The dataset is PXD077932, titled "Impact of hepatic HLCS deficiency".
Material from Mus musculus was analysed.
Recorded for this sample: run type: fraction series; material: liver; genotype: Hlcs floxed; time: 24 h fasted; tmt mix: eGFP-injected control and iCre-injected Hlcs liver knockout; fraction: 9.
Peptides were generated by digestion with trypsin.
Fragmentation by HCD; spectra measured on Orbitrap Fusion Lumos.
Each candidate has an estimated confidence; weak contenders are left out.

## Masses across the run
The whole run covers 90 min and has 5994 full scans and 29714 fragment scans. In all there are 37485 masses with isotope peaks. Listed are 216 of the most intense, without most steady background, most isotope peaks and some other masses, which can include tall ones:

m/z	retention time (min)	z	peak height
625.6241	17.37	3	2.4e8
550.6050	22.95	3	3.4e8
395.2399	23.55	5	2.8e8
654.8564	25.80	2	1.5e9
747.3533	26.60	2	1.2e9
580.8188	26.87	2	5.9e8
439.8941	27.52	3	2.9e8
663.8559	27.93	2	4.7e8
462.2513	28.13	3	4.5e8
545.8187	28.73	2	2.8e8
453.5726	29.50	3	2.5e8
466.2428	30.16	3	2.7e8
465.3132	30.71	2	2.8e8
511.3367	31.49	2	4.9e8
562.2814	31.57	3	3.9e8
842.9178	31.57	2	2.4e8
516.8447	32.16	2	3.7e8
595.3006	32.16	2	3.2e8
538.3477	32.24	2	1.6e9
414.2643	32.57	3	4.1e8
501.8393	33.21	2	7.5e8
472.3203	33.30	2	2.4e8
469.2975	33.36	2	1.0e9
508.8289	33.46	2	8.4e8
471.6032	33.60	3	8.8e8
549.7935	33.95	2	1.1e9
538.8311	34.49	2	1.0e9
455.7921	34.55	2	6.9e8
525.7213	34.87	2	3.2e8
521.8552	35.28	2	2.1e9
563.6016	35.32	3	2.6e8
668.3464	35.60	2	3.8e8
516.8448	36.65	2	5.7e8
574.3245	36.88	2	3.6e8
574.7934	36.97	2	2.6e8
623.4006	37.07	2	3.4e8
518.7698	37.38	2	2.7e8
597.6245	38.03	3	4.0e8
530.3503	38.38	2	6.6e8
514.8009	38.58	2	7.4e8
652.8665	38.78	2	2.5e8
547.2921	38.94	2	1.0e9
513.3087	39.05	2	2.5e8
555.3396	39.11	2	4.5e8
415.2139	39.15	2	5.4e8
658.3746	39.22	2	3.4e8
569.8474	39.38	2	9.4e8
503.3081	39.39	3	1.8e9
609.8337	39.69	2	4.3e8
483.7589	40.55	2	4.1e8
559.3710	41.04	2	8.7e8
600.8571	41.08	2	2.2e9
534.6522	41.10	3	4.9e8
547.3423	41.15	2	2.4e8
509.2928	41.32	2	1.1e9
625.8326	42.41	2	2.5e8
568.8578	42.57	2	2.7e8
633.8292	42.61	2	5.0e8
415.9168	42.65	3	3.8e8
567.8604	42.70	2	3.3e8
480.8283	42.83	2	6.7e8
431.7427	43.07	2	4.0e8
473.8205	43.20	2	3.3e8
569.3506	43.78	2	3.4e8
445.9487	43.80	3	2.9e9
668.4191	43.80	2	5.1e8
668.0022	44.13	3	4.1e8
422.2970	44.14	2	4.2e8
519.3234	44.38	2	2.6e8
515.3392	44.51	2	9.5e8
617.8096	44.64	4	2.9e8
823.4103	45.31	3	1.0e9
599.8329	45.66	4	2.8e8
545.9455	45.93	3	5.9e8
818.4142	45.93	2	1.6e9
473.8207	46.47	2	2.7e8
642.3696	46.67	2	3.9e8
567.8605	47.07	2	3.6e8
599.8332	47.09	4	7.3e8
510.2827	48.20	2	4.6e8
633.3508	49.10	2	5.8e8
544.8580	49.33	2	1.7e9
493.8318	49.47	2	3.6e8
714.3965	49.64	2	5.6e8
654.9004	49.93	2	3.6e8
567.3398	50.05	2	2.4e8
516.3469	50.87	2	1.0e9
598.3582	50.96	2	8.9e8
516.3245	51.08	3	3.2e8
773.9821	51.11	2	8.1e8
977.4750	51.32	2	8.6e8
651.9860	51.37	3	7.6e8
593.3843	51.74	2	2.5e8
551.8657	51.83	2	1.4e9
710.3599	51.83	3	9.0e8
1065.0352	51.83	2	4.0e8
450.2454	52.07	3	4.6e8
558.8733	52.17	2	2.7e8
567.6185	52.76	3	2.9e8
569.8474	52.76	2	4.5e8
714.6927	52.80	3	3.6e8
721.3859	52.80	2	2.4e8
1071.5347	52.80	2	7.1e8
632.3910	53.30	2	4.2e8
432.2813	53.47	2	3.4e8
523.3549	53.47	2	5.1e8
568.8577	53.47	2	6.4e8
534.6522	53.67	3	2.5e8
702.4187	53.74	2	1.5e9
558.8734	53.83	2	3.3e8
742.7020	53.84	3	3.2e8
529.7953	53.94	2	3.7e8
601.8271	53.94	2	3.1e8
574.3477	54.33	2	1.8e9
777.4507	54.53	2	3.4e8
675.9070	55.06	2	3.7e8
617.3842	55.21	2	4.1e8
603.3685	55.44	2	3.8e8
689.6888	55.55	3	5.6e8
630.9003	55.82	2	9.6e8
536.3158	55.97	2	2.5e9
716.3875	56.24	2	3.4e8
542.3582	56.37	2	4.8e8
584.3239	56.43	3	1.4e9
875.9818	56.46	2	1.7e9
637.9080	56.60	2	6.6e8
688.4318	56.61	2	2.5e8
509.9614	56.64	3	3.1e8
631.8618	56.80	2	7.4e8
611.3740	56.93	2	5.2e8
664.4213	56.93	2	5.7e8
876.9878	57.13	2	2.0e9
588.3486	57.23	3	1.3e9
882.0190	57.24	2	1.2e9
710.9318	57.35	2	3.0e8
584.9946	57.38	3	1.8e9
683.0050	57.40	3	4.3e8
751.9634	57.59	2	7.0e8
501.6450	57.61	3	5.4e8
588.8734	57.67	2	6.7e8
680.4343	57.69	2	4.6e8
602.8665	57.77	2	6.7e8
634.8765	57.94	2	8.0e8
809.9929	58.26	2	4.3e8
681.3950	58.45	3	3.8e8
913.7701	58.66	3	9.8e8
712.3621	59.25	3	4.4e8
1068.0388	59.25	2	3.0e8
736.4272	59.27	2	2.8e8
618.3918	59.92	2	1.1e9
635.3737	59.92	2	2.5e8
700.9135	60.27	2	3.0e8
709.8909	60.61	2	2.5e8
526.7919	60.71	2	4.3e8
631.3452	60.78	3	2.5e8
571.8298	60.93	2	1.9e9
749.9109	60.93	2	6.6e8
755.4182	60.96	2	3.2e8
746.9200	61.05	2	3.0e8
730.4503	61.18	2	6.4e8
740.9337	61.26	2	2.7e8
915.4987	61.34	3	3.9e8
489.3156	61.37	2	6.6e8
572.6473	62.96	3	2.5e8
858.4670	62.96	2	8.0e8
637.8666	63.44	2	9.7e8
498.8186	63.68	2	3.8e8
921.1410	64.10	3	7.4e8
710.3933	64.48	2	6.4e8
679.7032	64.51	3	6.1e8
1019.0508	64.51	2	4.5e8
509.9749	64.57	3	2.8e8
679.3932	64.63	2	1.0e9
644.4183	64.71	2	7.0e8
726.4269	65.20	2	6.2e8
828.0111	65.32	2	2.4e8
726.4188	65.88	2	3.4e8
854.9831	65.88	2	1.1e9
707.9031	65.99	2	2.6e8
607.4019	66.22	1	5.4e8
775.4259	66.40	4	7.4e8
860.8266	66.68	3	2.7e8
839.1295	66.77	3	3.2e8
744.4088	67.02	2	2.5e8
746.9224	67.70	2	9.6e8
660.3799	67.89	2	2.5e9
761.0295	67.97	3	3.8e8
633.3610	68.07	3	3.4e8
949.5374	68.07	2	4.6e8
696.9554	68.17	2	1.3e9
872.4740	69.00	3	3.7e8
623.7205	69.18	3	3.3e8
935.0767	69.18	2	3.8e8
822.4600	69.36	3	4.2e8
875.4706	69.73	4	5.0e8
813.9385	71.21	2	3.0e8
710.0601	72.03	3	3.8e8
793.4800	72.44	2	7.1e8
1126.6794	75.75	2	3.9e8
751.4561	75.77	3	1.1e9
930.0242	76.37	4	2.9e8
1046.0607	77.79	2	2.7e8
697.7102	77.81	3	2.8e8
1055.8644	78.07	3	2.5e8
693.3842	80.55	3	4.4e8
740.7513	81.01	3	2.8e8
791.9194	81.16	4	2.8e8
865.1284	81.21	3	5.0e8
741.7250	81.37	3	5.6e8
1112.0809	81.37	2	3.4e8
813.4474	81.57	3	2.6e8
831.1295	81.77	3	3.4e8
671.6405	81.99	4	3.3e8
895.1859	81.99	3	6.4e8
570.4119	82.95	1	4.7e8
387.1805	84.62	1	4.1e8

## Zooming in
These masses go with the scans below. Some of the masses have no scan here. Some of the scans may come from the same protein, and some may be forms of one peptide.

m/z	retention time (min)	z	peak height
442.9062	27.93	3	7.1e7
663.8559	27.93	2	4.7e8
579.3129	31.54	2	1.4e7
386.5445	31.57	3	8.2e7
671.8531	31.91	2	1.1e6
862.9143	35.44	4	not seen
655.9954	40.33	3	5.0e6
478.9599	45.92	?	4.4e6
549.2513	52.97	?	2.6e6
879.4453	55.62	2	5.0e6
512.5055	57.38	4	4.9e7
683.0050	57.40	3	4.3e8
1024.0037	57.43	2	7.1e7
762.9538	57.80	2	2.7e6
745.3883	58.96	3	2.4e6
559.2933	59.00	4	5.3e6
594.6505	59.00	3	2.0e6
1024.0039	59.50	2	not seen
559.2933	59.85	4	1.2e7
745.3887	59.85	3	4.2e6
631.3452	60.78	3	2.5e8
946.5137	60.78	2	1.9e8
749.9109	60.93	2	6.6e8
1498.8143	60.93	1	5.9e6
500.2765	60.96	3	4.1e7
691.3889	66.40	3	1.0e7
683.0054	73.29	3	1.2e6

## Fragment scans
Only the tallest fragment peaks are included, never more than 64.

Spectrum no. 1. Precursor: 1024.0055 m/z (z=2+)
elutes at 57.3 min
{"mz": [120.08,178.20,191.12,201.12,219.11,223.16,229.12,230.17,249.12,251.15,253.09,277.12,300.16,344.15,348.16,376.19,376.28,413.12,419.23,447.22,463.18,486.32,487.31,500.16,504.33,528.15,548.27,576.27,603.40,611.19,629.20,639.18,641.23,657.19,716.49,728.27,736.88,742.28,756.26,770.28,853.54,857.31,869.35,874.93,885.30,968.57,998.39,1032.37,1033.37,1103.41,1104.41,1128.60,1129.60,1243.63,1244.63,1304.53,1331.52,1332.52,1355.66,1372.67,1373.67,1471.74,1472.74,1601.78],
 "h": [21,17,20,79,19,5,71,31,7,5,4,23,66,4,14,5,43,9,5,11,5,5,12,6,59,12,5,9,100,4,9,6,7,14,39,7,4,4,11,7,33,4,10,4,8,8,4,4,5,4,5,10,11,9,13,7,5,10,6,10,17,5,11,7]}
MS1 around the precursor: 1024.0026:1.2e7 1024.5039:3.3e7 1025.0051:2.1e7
Proposed peptides:
  DIAFEVEDC[Carbamidomethyl]DHIVQK[TMT6plex] [0.99]
From: 4-hydroxyphenylpyruvate dioxygenase (Hpd, P49429)
Peak assignments: 120.08 is F immonium, 191.12 is int. AF-CO, 201.12 is a2+, 219.11 is int. AF, 223.16 is int. HI-CO, 229.12 is b2+, 230.17 is intact tag, 249.12 is int. FE-CO, 251.15 is int. HI, 253.09 is int. DH, 277.12 is int. FE, 300.16 is b3+, 344.15 is int. VED, 348.16 is int. AFE, 376.19 is int. FEV, 376.28 is y1+, 413.12 is int. C[Carbamidomethyl]DH, 419.23 is a4+, 447.22 is b4+, 486.32 is y2-H2O+, 487.31 is y2-NH3+, 504.33 is y2+, 528.15 is int. DC[Carbamidomethyl]DH, 548.27 is a5+, 576.27 is b5+, 603.40 is y3+, 716.49 is y4+, 853.54 is y5+, 968.57 is y6+, 1128.60 is y7+, 1129.60 is y7+ iso1, 1243.63 is y8+, 1244.63 is y8+ iso1, 1331.52 is b11+, 1372.67 is y9+, 1471.74 is y10+

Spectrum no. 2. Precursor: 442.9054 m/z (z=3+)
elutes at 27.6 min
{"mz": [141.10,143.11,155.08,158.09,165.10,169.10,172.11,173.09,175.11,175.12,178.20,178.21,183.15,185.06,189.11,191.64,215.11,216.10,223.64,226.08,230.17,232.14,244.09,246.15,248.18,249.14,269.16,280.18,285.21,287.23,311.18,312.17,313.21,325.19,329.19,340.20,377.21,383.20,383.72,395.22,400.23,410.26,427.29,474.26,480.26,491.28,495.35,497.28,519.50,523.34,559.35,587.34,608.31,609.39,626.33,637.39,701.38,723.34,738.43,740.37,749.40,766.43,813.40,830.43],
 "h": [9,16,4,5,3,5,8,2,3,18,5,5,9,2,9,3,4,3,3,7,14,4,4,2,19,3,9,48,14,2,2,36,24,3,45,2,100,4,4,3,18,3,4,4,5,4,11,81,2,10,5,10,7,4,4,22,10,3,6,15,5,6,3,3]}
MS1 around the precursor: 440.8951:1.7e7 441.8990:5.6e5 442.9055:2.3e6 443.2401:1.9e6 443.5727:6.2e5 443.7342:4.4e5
Proposed peptides:
  [TMT6plex]-M[Oxidation]PINEPAPGR [0.99]
From: 4-hydroxyphenylpyruvate dioxygenase (Hpd, P49429)
Peak assignments: 141.10 is int. PA-CO, 155.08 is int. PG, 158.09 is y1-NH3+, 165.10 is y3++, 169.10 is int. PA, 175.12 is y1+, 215.11 is y2-NH3+, 216.10 is int. NE-CO, 226.08 is int. NE-H2O, 230.17 is intact tag, 232.14 is y2+, 244.09 is int. NE, 249.14 is y5++, 311.18 is y3-H2O+, 312.17 is y3-NH3+, 325.19 is int. PIN, 329.19 is y3+, 377.21 is b1+, 383.20 is y4-NH3+, 400.23 is y4+, 410.26 is b2-CH4SO+, 474.26 is b2+, 480.26 is y5-NH3+, 497.28 is y5+, 523.34 is b3-CH4SO+, 559.35 is a3+, 587.34 is b3+, 608.31 is y6-H2O+, 626.33 is y6+, 637.39 is b4-CH4SO+, 701.38 is b4+, 723.34 is y7-NH3+, 740.37 is y7+, 766.43 is b5-CH4SO+, 813.40 is b5-NH3+, 830.43 is b5+

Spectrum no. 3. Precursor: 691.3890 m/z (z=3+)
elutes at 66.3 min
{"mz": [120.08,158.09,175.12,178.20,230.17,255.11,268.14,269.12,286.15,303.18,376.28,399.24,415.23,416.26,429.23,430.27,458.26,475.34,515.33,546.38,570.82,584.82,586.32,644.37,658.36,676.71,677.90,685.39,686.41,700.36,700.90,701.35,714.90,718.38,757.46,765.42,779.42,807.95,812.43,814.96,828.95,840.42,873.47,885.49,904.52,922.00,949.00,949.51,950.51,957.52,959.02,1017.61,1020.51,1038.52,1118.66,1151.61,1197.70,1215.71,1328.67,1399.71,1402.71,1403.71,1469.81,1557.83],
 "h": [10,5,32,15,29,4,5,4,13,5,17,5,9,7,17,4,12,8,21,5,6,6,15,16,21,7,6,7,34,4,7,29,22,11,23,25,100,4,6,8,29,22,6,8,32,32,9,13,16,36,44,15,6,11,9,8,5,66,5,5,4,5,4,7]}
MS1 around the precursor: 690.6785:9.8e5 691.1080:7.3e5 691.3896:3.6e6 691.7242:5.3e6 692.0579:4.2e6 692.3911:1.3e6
Proposed peptides:
  [TMT6plex]-PMQDRPTLFLEVIQR [0.99]
From: 4-hydroxyphenylpyruvate dioxygenase (Hpd, P49429)
Peak assignments: 120.08 is F immonium, 158.09 is y1-NH3+, 175.12 is y1+, 230.17 is intact tag, 286.15 is y2-NH3+, 303.18 is y2+, 399.24 is y3-NH3+, 416.26 is y3+, 429.23 is b5++, 430.27 is a2+, 458.26 is b2+, 515.33 is y4+, 584.82 is b8++, 586.32 is b3+, 644.37 is y5+, 658.36 is b9++, 677.90 is y11-NH3++, 685.39 is p-H2O+++, 686.41 is y11++, 701.35 is b4+, 714.90 is b10++, 757.46 is y6+, 779.42 is b11++, 807.95 is y13++, 828.95 is b12++, 840.42 is b5-NH3+, 873.47 is y14++, 885.49 is b13++, 904.52 is y7+, 1017.61 is y8+, 1038.52 is b7-NH3+, 1118.66 is y9+, 1151.61 is b8-NH3+, 1197.70 is y10-H2O+, 1215.71 is y10+, 1469.81 is y12-NH3+, 1557.83 is b11+

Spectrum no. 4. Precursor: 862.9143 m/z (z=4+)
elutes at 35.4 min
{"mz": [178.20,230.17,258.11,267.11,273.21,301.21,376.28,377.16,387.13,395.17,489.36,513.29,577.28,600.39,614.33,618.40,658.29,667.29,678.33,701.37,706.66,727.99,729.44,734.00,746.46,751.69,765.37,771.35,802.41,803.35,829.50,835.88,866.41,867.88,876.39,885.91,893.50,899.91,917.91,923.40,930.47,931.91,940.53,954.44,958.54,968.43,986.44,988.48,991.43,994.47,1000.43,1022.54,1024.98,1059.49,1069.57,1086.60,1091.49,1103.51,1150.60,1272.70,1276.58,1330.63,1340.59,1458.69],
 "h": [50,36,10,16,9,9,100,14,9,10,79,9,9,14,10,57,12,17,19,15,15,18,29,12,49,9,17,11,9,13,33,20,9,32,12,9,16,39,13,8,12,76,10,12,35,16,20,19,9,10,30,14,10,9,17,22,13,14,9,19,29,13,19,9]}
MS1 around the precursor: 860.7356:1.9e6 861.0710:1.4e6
Proposed peptides:
  [TMT6plex]-AM[Oxidation]ETSTQSSGDHQEQHISVQEM[Oxidation]QELK[TMT6plex] [0.99]
From: Nucleoprotein TPR (Tpr, F6ZDS4)
Peak assignments: 230.17 is intact tag, 258.11 is int. QE, 273.21 is a1+, 301.21 is b1+, 376.28 is y1+, 377.16 is int. HQE-H2O, 395.17 is int. HQE, 489.36 is y2+, 513.29 is b3-CH4SO+, 577.28 is b3+, 600.39 is y3-H2O+, 614.33 is b4-CH4SO+, 618.40 is y3+, 667.29 is b16+++, 678.33 is b4+, 701.37 is b5-CH4SO+, 729.44 is y4-NH3+, 734.00 is b18+++, 746.46 is y4+, 765.37 is b5+, 802.41 is b6-CH4SO+, 803.35 is b13++, 829.50 is y5-CH4SO+, 866.41 is b6+, 867.88 is b14++, 893.50 is y5+, 923.40 is b15-NH3++, 930.47 is b7-CH4SO+, 931.91 is b15++, 958.54 is y6-CH4SO+, 991.43 is b16-H2O++, 994.47 is b7+, 1000.43 is b16++, 1022.54 is y6+, 1086.60 is y7-CH4SO+, 1091.49 is b18-H2O++, 1150.60 is y7+, 1272.70 is y9-CH4SO+, 1276.58 is b11-CH4SO+, 1340.59 is b11+

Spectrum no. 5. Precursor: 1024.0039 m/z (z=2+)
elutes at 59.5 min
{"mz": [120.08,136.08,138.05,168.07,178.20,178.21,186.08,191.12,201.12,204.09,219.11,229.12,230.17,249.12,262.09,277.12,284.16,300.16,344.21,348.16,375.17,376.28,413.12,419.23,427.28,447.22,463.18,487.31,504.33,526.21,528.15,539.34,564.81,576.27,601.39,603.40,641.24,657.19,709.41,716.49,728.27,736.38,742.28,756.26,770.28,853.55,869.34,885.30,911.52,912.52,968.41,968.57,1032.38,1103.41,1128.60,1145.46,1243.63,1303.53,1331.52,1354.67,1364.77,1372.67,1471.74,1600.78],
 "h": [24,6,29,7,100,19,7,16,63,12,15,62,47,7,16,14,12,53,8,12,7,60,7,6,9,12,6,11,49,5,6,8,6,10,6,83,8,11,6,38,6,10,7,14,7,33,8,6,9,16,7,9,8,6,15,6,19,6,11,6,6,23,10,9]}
Same precursor as scan 1, but 2 min later. The peaks in common include that scan's y3+, y4+, y5+, y6+, y7+, y8+, y9+ and y10+.
Proposed peptides:
  DIAFEVEDC[Carbamidomethyl]DHIVQK[TMT6plex] [0.99]
From: 4-hydroxyphenylpyruvate dioxygenase (Hpd, P49429)
Peak assignments: 120.08 is F immonium, 191.12 is int. AF-CO, 201.12 is a2+, 219.11 is int. AF, 229.12 is b2+, 230.17 is intact tag, 249.12 is int. FE-CO, 277.12 is int. FE, 300.16 is b3+, 348.16 is int. AFE, 376.28 is y1+, 413.12 is int. C[Carbamidomethyl]DH, 419.23 is a4+, 447.22 is b4+, 487.31 is y2-NH3+, 504.33 is y2+, 526.21 is int. C[Carbamidomethyl]DHI, 528.15 is int. DC[Carbamidomethyl]DH, 564.81 is y7++, 576.27 is b5+, 603.40 is y3+, 716.49 is y4+, 736.38 is y10++, 853.55 is y5+, 968.57 is y6+, 1128.60 is y7+, 1243.63 is y8+, 1303.53 is a11+, 1331.52 is b11+, 1354.67 is y9-H2O+, 1372.67 is y9+, 1471.74 is y10+, 1600.78 is y11+

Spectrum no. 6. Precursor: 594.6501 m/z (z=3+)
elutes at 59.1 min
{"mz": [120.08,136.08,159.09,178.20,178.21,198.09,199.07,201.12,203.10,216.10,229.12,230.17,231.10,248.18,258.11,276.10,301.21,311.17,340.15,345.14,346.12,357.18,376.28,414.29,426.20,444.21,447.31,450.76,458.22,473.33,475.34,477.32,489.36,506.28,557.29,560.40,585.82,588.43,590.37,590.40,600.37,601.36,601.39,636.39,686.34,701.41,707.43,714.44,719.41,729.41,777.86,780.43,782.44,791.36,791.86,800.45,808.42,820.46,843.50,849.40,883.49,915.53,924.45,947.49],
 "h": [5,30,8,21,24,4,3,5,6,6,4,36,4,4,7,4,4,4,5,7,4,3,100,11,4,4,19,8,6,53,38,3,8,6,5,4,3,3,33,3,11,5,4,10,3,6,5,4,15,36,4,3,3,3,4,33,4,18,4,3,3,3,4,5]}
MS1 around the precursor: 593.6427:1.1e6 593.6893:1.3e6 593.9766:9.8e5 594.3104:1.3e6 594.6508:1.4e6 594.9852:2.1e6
Proposed peptides:
  LSQEVEYLTEDVK[TMT6plex] [0.99]
From: Nucleoprotein TPR (Tpr, F6ZDS4)
Peak assignments: 136.08 is Y immonium, 201.12 is b2+, 230.17 is intact tag, 311.17 is b3-H2O+, 345.14 is int. SQE, 346.12 is int. TED, 357.18 is int. QEV, 376.28 is y1+, 444.21 is int. SQEV, 458.22 is b4+, 475.34 is y2+, 557.29 is b5+, 590.37 is y3+, 686.34 is b6+, 701.41 is y4-H2O+, 719.41 is y4+, 820.46 is y5+, 849.40 is b7+, 915.53 is y6-H2O+

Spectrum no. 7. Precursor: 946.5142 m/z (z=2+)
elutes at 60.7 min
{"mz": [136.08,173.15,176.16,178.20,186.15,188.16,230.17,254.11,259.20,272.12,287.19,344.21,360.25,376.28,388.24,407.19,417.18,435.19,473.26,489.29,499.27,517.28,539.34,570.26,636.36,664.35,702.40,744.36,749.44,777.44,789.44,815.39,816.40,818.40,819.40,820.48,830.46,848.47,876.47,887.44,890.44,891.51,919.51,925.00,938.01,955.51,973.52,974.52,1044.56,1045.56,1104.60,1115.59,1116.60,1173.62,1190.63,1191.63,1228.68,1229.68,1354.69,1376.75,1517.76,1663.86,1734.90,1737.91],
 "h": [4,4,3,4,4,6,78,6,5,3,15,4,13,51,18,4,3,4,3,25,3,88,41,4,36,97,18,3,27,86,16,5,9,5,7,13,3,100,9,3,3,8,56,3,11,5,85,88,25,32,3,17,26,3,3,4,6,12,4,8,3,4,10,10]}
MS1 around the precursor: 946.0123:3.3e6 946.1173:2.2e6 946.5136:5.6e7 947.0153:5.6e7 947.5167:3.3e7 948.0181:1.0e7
Proposed peptides:
  [TMT6plex]-GTEFLAAPSSYYK[TMT6plex] [0.99]
From: 4-hydroxyphenylpyruvate dioxygenase (Hpd, P49429)
Peak assignments: 136.08 is Y immonium, 230.17 is intact tag, 254.11 is int. PSS-H2O, 259.20 is a1+, 272.12 is int. PSS, 287.19 is b1+, 360.25 is a2+, 376.28 is y1+, 388.24 is b2+, 435.19 is int. PSSY, 489.29 is a3+, 499.27 is b3-H2O+, 517.28 is b3+, 539.34 is y2+, 636.36 is a4+, 664.35 is b4+, 702.40 is y3+, 749.44 is a5+, 777.44 is b5+, 789.44 is y4+, 820.48 is a6+, 830.46 is b6-H2O+, 848.47 is b6+, 876.47 is y5+, 891.51 is a7+, 919.51 is b7+, 955.51 is y6-H2O+, 973.52 is y6+, 974.52 is y6+ iso1, 1044.56 is y7+, 1045.56 is y7+ iso1, 1115.59 is y8+, 1190.63 is b10+, 1191.63 is b10+ iso1, 1228.68 is y9+

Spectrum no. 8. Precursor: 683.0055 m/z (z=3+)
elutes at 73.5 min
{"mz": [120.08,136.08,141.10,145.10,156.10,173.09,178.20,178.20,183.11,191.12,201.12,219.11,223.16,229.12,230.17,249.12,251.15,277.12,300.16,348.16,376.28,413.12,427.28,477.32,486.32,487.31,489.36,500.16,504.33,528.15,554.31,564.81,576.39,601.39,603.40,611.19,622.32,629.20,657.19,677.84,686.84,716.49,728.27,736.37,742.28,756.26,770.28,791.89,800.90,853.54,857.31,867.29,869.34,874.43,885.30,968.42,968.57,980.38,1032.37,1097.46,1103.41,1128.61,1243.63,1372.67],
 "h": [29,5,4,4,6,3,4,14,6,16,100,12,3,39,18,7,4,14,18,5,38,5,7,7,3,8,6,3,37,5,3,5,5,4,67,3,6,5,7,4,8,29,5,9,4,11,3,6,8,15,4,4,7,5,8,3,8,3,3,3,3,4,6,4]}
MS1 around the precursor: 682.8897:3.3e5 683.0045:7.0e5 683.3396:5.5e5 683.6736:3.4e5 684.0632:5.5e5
Same neutral mass as scan 5, at another charge, but 14 min later. The peaks in common include that scan's y4+, y5+, y6+, y7+, y7++, y8+, y9+ and y10++.
Proposed peptides:
  DIAFEVEDC[Carbamidomethyl]DHIVQK[TMT6plex] [0.99]
From: 4-hydroxyphenylpyruvate dioxygenase (Hpd, P49429)
Peak assignments: 120.08 is F immonium, 191.12 is int. AF-CO, 201.12 is a2+, 219.11 is int. AF, 223.16 is int. HI-CO, 229.12 is b2+, 230.17 is intact tag, 249.12 is int. FE-CO, 251.15 is int. HI, 277.12 is int. FE, 300.16 is b3+, 348.16 is int. AFE, 376.28 is y1+, 413.12 is int. C[Carbamidomethyl]DH, 427.28 is y5++, 486.32 is y2-H2O+, 487.31 is y2-NH3+, 504.33 is y2+, 528.15 is int. DC[Carbamidomethyl]DH, 564.81 is y7++, 603.40 is y3+, 622.32 is y8++, 677.84 is y9-H2O++, 686.84 is y9++, 716.49 is y4+, 736.37 is y10++, 791.89 is y11-H2O++, 800.90 is y11++, 853.54 is y5+, 874.43 is y12++, 968.57 is y6+, 1128.61 is y7+, 1243.63 is y8+, 1372.67 is y9+

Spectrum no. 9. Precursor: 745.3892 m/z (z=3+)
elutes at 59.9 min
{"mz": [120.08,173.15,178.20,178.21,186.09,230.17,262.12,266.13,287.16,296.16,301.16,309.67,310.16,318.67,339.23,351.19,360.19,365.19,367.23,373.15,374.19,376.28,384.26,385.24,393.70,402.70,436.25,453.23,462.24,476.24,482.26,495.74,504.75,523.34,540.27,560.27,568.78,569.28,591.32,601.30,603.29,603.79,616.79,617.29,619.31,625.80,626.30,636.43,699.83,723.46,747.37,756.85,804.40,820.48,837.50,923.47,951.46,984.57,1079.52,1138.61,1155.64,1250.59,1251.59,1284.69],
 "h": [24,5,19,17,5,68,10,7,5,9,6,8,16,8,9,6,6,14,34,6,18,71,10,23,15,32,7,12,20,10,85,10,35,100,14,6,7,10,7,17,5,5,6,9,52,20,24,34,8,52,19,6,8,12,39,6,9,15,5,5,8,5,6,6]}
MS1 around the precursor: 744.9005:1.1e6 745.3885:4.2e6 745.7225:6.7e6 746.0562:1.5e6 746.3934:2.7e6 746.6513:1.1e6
Proposed peptides:
  [TMT6plex]-HN[Deamidated]HQGFGAGNFNSLFK[TMT6plex] [0.99]
From: 4-hydroxyphenylpyruvate dioxygenase (Hpd, P49429)
Peak assignments: 120.08 is F immonium, 186.09 is int. QG, 230.17 is intact tag, 262.12 is int. NF, 266.13 is int. HQ, 301.16 is b3-H2O++, 310.16 is b3++, 339.23 is a1+, 365.19 is b4-H2O++, 367.23 is b1+, 374.19 is b4++, 376.28 is y1+, 393.70 is b5-H2O++, 402.70 is b5++, 462.24 is int. FNSL, 476.24 is b6++, 482.26 is b2+, 495.74 is b7-H2O++, 504.75 is b7++, 523.34 is y2+, 540.27 is b8++, 568.78 is b9++, 569.28 is b9++ iso1, 591.32 is a3+, 601.30 is b3-H2O+, 616.79 is b10-H2O++, 617.29 is b10-H2O++ iso1, 619.31 is b3+, 625.80 is b10++, 626.30 is b10++ iso1, 636.43 is y3+, 723.46 is y4+, 747.37 is b4+, 804.40 is b5+, 820.48 is y5-NH3+, 837.50 is y5+, 923.47 is a6+, 951.46 is b6+, 984.57 is y6+, 1079.52 is b8+, 1138.61 is y8-NH3+, 1155.64 is y8+, 1250.59 is b10+, 1251.59 is b10+ iso1

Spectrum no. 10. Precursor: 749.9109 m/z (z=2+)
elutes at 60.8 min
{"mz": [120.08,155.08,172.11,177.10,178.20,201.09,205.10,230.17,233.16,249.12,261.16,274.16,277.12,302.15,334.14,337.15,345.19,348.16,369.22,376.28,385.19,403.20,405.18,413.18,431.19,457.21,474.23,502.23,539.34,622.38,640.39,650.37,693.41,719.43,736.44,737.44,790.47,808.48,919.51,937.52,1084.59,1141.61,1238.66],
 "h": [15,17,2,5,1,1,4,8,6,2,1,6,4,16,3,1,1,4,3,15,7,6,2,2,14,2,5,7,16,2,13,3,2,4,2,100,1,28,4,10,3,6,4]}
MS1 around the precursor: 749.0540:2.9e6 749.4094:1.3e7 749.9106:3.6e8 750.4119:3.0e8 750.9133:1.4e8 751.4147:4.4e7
Proposed peptides:
  FLPGFEAPTYK[TMT6plex] [0.99]
From: 4-hydroxyphenylpyruvate dioxygenase (Hpd, P49429)
Peak assignments: 120.08 is F immonium, 155.08 is int. PG, 177.10 is int. GF-CO, 201.09 is int. EA, 205.10 is int. GF, 230.17 is intact tag, 233.16 is a2+, 249.12 is int. FE-CO, 261.16 is b2+, 277.12 is int. FE, 302.15 is int. PGF, 334.14 is int. GFE, 348.16 is int. FEA, 376.28 is y1+, 405.18 is int. GFEA, 431.19 is int. PGFE, 502.23 is int. PGFEA, 539.34 is y2+, 622.38 is y3-H2O+, 640.39 is y3+, 719.43 is y4-H2O+, 737.44 is y4+, 790.47 is y5-H2O+, 808.48 is y5+, 919.51 is y6-H2O+, 937.52 is y6+, 1084.59 is y7+, 1141.61 is y8+, 1238.66 is y9+

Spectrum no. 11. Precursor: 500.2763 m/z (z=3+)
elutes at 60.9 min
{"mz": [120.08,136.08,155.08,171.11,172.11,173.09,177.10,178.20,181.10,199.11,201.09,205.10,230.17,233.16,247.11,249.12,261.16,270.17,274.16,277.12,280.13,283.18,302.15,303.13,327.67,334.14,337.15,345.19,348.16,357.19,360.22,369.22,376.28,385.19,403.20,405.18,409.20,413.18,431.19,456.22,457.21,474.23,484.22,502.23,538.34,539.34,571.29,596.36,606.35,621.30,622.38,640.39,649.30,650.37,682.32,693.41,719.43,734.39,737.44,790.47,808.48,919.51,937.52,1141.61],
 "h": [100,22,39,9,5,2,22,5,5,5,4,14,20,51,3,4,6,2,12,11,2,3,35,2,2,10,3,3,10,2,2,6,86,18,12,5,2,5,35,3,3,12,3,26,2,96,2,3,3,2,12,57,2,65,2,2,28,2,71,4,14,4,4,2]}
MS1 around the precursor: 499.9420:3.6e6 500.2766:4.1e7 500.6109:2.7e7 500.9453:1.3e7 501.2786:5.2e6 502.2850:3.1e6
Same neutral mass as scan 10, in a different charge state and at about the same time. Shared peaks include that scan's b2+, y1+, y2+, y3+, y4+, y5+, y6+ and y8+.
Proposed peptides:
  FLPGFEAPTYK[TMT6plex] [0.99]
From: 4-hydroxyphenylpyruvate dioxygenase (Hpd, P49429)
Peak assignments: 120.08 is F immonium, 136.08 is Y immonium, 155.08 is int. PG, 171.11 is int. PT-CO, 173.09 is int. EA-CO, 177.10 is int. GF-CO, 181.10 is int. PT-H2O, 199.11 is int. PT, 201.09 is int. EA, 205.10 is int. GF, 230.17 is intact tag, 233.16 is a2+, 249.12 is int. FE-CO, 261.16 is b2+, 270.17 is y2++, 277.12 is int. FE, 302.15 is int. PGF, 334.14 is int. GFE, 348.16 is int. FEA, 360.22 is y4-H2O++, 369.22 is y4++, 376.28 is y1+, 405.18 is int. GFEA, 431.19 is int. PGFE, 502.23 is int. PGFEA, 539.34 is y2+, 622.38 is y3-H2O+, 640.39 is y3+, 719.43 is y4-H2O+, 737.44 is y4+, 790.47 is y5-H2O+, 808.48 is y5+, 919.51 is y6-H2O+, 937.52 is y6+, 1141.61 is y8+

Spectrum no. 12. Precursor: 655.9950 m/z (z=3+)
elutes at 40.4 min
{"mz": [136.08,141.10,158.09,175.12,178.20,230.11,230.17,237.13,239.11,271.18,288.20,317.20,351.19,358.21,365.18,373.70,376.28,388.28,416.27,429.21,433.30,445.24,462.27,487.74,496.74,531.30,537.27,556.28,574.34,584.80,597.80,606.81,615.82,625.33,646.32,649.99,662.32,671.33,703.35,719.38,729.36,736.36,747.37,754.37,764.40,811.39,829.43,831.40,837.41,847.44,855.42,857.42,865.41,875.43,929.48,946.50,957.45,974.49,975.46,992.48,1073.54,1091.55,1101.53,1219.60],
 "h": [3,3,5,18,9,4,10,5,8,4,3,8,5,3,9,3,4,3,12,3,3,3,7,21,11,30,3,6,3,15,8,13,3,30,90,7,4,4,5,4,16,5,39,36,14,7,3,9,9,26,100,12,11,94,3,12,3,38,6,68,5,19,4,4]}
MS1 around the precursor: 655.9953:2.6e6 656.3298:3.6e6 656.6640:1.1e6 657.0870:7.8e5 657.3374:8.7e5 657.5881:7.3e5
Proposed peptides:
  [TMT6plex]-SVDDTQVHTEYSSLR [0.99]
From: 4-hydroxyphenylpyruvate dioxygenase (Hpd, P49429)
Peak assignments: 136.08 is Y immonium, 158.09 is y1-NH3+, 175.12 is y1+, 230.11 is int. TQ, 230.17 is intact tag, 237.13 is int. VH, 239.11 is int. HT, 271.18 is y2-NH3+, 288.20 is y2+, 317.20 is b1+, 358.21 is y3-NH3+, 388.28 is a2+, 416.27 is b2+, 445.24 is y4-NH3+, 462.27 is y4+, 487.74 is y8-H2O++, 496.74 is y8++, 531.30 is b3+, 537.27 is y9-H2O++, 556.28 is b8++, 597.80 is b9-H2O++, 606.81 is b9++, 625.33 is y5+, 646.32 is b4+, 649.99 is p-H2O+++, 662.32 is b10-H2O++, 671.33 is b10++, 719.38 is a5+, 729.36 is b5-H2O+, 736.36 is y6-H2O+, 747.37 is b5+, 754.37 is y6+, 837.41 is y7-H2O+, 847.44 is a6+, 855.42 is y7+, 857.42 is b6-H2O+, 875.43 is b6+, 946.50 is a7+, 974.49 is b7+, 975.46 is y8-NH3+, 992.48 is y8+, 1073.54 is y9-H2O+, 1091.55 is y9+, 1219.60 is y10+

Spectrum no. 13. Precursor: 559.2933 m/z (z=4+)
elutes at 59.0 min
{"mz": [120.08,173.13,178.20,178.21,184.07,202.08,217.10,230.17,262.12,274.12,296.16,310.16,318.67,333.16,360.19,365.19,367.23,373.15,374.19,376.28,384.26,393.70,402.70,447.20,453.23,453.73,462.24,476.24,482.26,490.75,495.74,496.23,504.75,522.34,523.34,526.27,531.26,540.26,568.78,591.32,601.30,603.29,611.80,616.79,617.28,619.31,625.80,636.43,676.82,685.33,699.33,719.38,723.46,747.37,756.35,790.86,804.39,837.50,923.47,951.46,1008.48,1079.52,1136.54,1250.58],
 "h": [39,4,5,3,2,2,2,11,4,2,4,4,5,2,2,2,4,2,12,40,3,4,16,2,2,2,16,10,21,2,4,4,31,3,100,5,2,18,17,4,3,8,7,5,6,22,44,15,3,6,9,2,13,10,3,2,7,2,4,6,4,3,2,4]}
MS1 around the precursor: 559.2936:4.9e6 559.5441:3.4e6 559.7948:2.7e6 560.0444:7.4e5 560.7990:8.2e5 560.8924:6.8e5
Same neutral mass as scan 9, at another charge. Shared peaks include that scan's b9++, b10+, b10++, y1+, y2+, y3+, y4+ and y5+.
Proposed peptides:
  [TMT6plex]-HN[Deamidated]HQGFGAGNFNSLFK[TMT6plex] [0.99]
From: 4-hydroxyphenylpyruvate dioxygenase (Hpd, P49429)
Peak assignments: 120.08 is F immonium, 184.07 is int. NS-H2O, 202.08 is int. NS, 230.17 is intact tag, 262.12 is int. NF, 310.16 is b3++, 333.16 is int. QGF, 365.19 is b4-H2O++, 367.23 is b1+, 374.19 is b4++, 376.28 is y1+, 393.70 is b5-H2O++, 402.70 is b5++, 462.24 is int. FNSL, 476.24 is b6++, 482.26 is b2+, 495.74 is b7-H2O++, 496.23 is b7-NH3++, 504.75 is b7++, 523.34 is y2+, 531.26 is b8-H2O++, 540.26 is b8++, 568.78 is b9++, 591.32 is a3+, 601.30 is b3-H2O+, 616.79 is b10-H2O++, 617.28 is b10-NH3++, 619.31 is b3+, 625.80 is b10++, 636.43 is y3+, 699.33 is b11++, 719.38 is a4+, 723.46 is y4+, 747.37 is b4+, 756.35 is b12++, 790.86 is b13-H2O++, 804.39 is b5+, 837.50 is y5+, 923.47 is a6+, 951.46 is b6+, 1008.48 is b7+, 1079.52 is b8+, 1136.54 is b9+, 1250.58 is b10+

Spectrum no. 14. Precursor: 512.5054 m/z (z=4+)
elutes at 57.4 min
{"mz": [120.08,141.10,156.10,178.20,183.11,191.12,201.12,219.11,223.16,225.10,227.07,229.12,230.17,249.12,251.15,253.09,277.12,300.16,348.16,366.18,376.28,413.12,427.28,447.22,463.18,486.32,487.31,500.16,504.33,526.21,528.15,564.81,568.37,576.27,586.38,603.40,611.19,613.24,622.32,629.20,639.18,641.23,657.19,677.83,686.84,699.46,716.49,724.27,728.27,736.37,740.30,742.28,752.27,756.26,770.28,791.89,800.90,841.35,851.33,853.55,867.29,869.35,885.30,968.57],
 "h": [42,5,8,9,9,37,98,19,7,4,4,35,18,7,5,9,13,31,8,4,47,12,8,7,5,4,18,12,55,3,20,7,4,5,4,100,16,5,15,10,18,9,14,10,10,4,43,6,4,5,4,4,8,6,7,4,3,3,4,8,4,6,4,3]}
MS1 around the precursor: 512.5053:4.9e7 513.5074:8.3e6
The same neutral mass as scan 5, at another charge, but 2 min earlier. Shared peaks include scan 5's y1+, y2+, y3+, y4+, y5+, y6+, y7++ and y10++.
Proposed peptides:
  DIAFEVEDC[Carbamidomethyl]DHIVQK[TMT6plex] [0.99]
From: 4-hydroxyphenylpyruvate dioxygenase (Hpd, P49429)
Peak assignments: 120.08 is F immonium, 191.12 is int. AF-CO, 201.12 is a2+, 219.11 is int. AF, 223.16 is int. HI-CO, 225.10 is int. DH-CO, 229.12 is b2+, 230.17 is intact tag, 249.12 is int. FE-CO, 251.15 is int. HI, 253.09 is int. DH, 277.12 is int. FE, 300.16 is b3+, 348.16 is int. AFE, 366.18 is int. DHI, 376.28 is y1+, 413.12 is int. C[Carbamidomethyl]DH, 427.28 is y5++, 447.22 is b4+, 486.32 is y2-H2O+, 487.31 is y2-NH3+, 504.33 is y2+, 526.21 is int. C[Carbamidomethyl]DHI, 528.15 is int. DC[Carbamidomethyl]DH, 564.81 is y7++, 576.27 is b5+, 586.38 is y3-NH3+, 603.40 is y3+, 622.32 is y8++, 677.83 is y9-H2O++, 686.84 is y9++, 699.46 is y4-NH3+, 716.49 is y4+, 736.37 is y10++, 791.89 is y11-H2O++, 800.90 is y11++, 853.55 is y5+, 968.57 is y6+

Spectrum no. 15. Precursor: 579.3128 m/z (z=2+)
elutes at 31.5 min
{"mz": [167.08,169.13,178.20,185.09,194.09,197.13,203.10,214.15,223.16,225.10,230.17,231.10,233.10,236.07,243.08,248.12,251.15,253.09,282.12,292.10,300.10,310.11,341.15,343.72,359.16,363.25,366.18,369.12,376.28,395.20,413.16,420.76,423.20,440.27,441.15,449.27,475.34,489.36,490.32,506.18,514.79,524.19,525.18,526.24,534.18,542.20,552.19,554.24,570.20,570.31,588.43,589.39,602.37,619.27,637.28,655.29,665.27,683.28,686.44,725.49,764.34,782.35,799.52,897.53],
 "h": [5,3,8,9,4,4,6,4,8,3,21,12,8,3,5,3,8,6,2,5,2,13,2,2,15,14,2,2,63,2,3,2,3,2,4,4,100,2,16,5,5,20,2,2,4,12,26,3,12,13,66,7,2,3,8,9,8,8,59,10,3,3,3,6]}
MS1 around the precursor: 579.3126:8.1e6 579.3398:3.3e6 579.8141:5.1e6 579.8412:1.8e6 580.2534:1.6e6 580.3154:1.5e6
Proposed peptides:
  EMGDHLVK[TMT6plex] [0.99]
From: 4-hydroxyphenylpyruvate dioxygenase (Hpd, P49429)
Peak assignments: 223.16 is int. HL-CO, 225.10 is int. DH-CO, 230.17 is intact tag, 233.10 is a2+, 243.08 is b2-H2O+, 251.15 is int. HL, 253.09 is int. DH, 300.10 is b3-H2O+, 310.11 is int. GDH, 363.25 is y4++, 366.18 is int. DHL, 376.28 is y1+, 420.76 is y5++, 423.20 is int. GDHL, 440.27 is y6-H2O++, 441.15 is int. MGDH, 449.27 is y6++, 475.34 is y2+, 514.79 is y7++, 542.20 is a5+, 552.19 is b5-H2O+, 570.20 is b5+, 570.31 is p-H2O++, 588.43 is y3+, 655.29 is a6+, 665.27 is b6-H2O+, 683.28 is b6+, 725.49 is y4+, 764.34 is b7-H2O+, 782.35 is b7+, 897.53 is y6+

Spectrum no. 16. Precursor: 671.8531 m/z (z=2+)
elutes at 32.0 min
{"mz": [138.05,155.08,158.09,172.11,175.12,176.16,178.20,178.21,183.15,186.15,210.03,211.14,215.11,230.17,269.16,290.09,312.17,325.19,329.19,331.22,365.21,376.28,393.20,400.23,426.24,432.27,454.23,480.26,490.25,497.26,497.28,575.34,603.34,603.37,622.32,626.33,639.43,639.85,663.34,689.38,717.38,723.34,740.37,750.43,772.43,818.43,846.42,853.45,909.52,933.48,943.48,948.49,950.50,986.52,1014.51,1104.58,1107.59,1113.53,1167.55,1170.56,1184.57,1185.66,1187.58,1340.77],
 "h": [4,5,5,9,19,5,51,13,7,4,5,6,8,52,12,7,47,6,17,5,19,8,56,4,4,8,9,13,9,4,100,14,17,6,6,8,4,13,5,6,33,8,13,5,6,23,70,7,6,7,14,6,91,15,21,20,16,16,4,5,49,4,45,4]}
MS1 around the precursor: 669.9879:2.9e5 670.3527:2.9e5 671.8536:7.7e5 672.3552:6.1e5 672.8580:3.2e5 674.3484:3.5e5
Relative to scan 2, the neutral mass is about 16.00 Da heavier. The peaks in common include scan 2's y1+, y3+, y4+, y5+, y6+ and y7+. Moved by the same mass: scan 2's b1+ to 393.20, b2+ to 490.25, b3+ to 603.34, b4+ to 717.38, b5+ to 846.42.
Proposed peptides:
  [TMT6plex]-M[Dioxidation]PINEPAPGR [0.90]
From: 4-hydroxyphenylpyruvate dioxygenase (Hpd, P49429)
Peak assignments: 155.08 is int. PG, 158.09 is y1-NH3+, 175.12 is y1+, 183.15 is int. PI-CO, 211.14 is int. PI, 215.11 is y2-NH3+, 230.17 is intact tag, 312.17 is y3-NH3+, 325.19 is int. PIN, 329.19 is y3+, 365.21 is a1+, 393.20 is b1+, 400.23 is y4+, 454.23 is int. PINE, 480.26 is y5-NH3+, 490.25 is b2+, 497.28 is y5+, 575.34 is a3+, 603.34 is b3+, 622.32 is int. PINEPA, 626.33 is y6+, 663.34 is p-NH3++, 689.38 is a4+, 717.38 is b4+, 723.34 is y7-NH3+, 740.37 is y7+, 818.43 is a5+, 846.42 is b5+, 853.45 is y8+, 933.48 is y9-NH3+, 943.48 is b6+, 950.50 is y9+, 986.52 is a7+, 1014.51 is b7+

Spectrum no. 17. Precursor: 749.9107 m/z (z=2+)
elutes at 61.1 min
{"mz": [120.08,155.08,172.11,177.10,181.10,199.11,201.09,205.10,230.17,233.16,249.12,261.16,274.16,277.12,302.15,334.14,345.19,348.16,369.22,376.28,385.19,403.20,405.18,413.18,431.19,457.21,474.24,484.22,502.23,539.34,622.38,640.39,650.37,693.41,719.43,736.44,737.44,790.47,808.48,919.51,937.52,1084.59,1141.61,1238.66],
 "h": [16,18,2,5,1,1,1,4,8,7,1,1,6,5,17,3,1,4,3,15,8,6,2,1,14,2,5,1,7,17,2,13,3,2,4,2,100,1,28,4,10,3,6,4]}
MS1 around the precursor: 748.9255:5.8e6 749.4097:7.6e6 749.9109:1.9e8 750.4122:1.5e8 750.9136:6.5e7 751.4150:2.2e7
Same neutral mass as scan 11, at another charge and at about the same time. The peaks in common include that scan's b2+, y1+, y2+, y3+, y4+, y5+, y6+ and y8+.
Proposed peptides:
  FLPGFEAPTYK[TMT6plex] [0.99]
From: 4-hydroxyphenylpyruvate dioxygenase (Hpd, P49429)
Peak assignments: 120.08 is F immonium, 155.08 is int. PG, 177.10 is int. GF-CO, 181.10 is int. PT-H2O, 199.11 is int. PT, 201.09 is int. EA, 205.10 is int. GF, 230.17 is intact tag, 233.16 is a2+, 249.12 is int. FE-CO, 261.16 is b2+, 277.12 is int. FE, 302.15 is int. PGF, 334.14 is int. GFE, 348.16 is int. FEA, 376.28 is y1+, 405.18 is int. GFEA, 431.19 is int. PGFE, 502.23 is int. PGFEA, 539.34 is y2+, 622.38 is y3-H2O+, 640.39 is y3+, 719.43 is y4-H2O+, 737.44 is y4+, 790.47 is y5-H2O+, 808.48 is y5+, 919.51 is y6-H2O+, 937.52 is y6+, 1084.59 is y7+, 1141.61 is y8+, 1238.66 is y9+

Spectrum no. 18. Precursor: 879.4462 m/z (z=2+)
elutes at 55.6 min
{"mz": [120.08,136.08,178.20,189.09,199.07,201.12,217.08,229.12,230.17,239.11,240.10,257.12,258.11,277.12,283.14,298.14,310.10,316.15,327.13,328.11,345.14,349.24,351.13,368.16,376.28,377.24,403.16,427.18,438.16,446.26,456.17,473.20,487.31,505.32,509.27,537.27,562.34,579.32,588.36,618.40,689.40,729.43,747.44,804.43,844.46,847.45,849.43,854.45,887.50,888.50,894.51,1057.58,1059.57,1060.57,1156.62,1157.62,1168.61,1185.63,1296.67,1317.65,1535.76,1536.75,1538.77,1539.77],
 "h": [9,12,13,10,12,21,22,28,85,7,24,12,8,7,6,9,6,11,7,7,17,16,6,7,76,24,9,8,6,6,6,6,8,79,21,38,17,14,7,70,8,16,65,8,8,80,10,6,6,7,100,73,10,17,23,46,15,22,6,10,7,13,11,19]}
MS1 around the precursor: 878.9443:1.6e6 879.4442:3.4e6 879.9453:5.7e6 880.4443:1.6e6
Proposed peptides:
  VESEQQYFEIEK[TMT6plex] [0.99]
From: Nucleoprotein TPR (Tpr, F6ZDS4)
Peak assignments: 120.08 is F immonium, 136.08 is Y immonium, 189.09 is int. ES-CO, 199.07 is int. ES-H2O, 201.12 is a2+, 217.08 is int. ES, 229.12 is b2+, 230.17 is intact tag, 240.10 is int. EQ-H2O, 257.12 is int. QQ, 258.11 is int. EQ, 277.12 is int. FE, 298.14 is b3-H2O+, 316.15 is b3+, 327.13 is int. SEQ-H2O, 345.14 is int. SEQ, 376.28 is y1+, 427.18 is b4-H2O+, 473.20 is int. SEQQ, 487.31 is y2-H2O+, 505.32 is y2+, 618.40 is y3+, 729.43 is y4-H2O+, 747.44 is y4+, 894.51 is y5+, 1057.58 is y6+, 1168.61 is y7-NH3+, 1185.63 is y7+, 1296.67 is y8-NH3+

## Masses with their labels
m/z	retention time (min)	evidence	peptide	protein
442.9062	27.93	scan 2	[TMT6plex]-M[Oxidation]PINEPAPGR	Hpd
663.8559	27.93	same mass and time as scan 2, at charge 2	[TMT6plex]-M[Oxidation]PINEPAPGR	Hpd
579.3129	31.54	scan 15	EMGDHLVK[TMT6plex]	Hpd
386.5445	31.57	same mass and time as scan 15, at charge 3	EMGDHLVK[TMT6plex]	Hpd
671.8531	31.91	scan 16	[TMT6plex]-M[Dioxidation]PINEPAPGR	Hpd
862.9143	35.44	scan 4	[TMT6plex]-AM[Oxidation]ETSTQSSGDHQEQHISVQEM[Oxidation]QELK[TMT6plex]	Tpr
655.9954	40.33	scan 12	[TMT6plex]-SVDDTQVHTEYSSLR	Hpd
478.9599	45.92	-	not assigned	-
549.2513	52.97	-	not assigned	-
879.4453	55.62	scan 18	VESEQQYFEIEK[TMT6plex]	Tpr
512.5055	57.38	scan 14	DIAFEVEDC[Carbamidomethyl]DHIVQK[TMT6plex]	Hpd
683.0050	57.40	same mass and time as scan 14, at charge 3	DIAFEVEDC[Carbamidomethyl]DHIVQK[TMT6plex]	Hpd
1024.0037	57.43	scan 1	DIAFEVEDC[Carbamidomethyl]DHIVQK[TMT6plex]	Hpd
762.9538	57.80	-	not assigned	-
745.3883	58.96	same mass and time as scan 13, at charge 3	[TMT6plex]-HN[Deamidated]HQGFGAGNFNSLFK[TMT6plex]	Hpd
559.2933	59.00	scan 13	[TMT6plex]-HN[Deamidated]HQGFGAGNFNSLFK[TMT6plex]	Hpd
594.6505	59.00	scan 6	LSQEVEYLTEDVK[TMT6plex]	Tpr
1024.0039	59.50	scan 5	DIAFEVEDC[Carbamidomethyl]DHIVQK[TMT6plex]	Hpd
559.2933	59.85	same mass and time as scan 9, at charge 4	[TMT6plex]-HN[Deamidated]HQGFGAGNFNSLFK[TMT6plex]	Hpd
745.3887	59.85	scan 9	[TMT6plex]-HN[Deamidated]HQGFGAGNFNSLFK[TMT6plex]	Hpd
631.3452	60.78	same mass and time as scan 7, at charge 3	[TMT6plex]-GTEFLAAPSSYYK[TMT6plex]	Hpd
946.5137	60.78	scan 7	[TMT6plex]-GTEFLAAPSSYYK[TMT6plex]	Hpd
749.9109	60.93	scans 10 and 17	FLPGFEAPTYK[TMT6plex]	Hpd
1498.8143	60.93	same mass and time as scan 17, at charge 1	FLPGFEAPTYK[TMT6plex]	Hpd
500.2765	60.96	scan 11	FLPGFEAPTYK[TMT6plex]	Hpd
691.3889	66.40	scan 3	[TMT6plex]-PMQDRPTLFLEVIQR	Hpd
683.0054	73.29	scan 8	DIAFEVEDC[Carbamidomethyl]DHIVQK[TMT6plex]	Hpd

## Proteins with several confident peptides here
- Scans 1, 2, 3, 5, 7, 8, 9, 10, 11, 12, 13, 14, 15, 16 and 17: 8 peptides of 4-hydroxyphenylpyruvate dioxygenase (Hpd, P49429). These scans cover residues 81-88, 95-109, 156-166, 211-225, 238-247, 285-297 and 339-369 of its 393 residues.
- Scans 4, 6 and 18: 3 peptides of Nucleoprotein TPR (Tpr, F6ZDS4). These scans cover residues 122-133, 208-220 and 1529-1554 of its 2431 residues.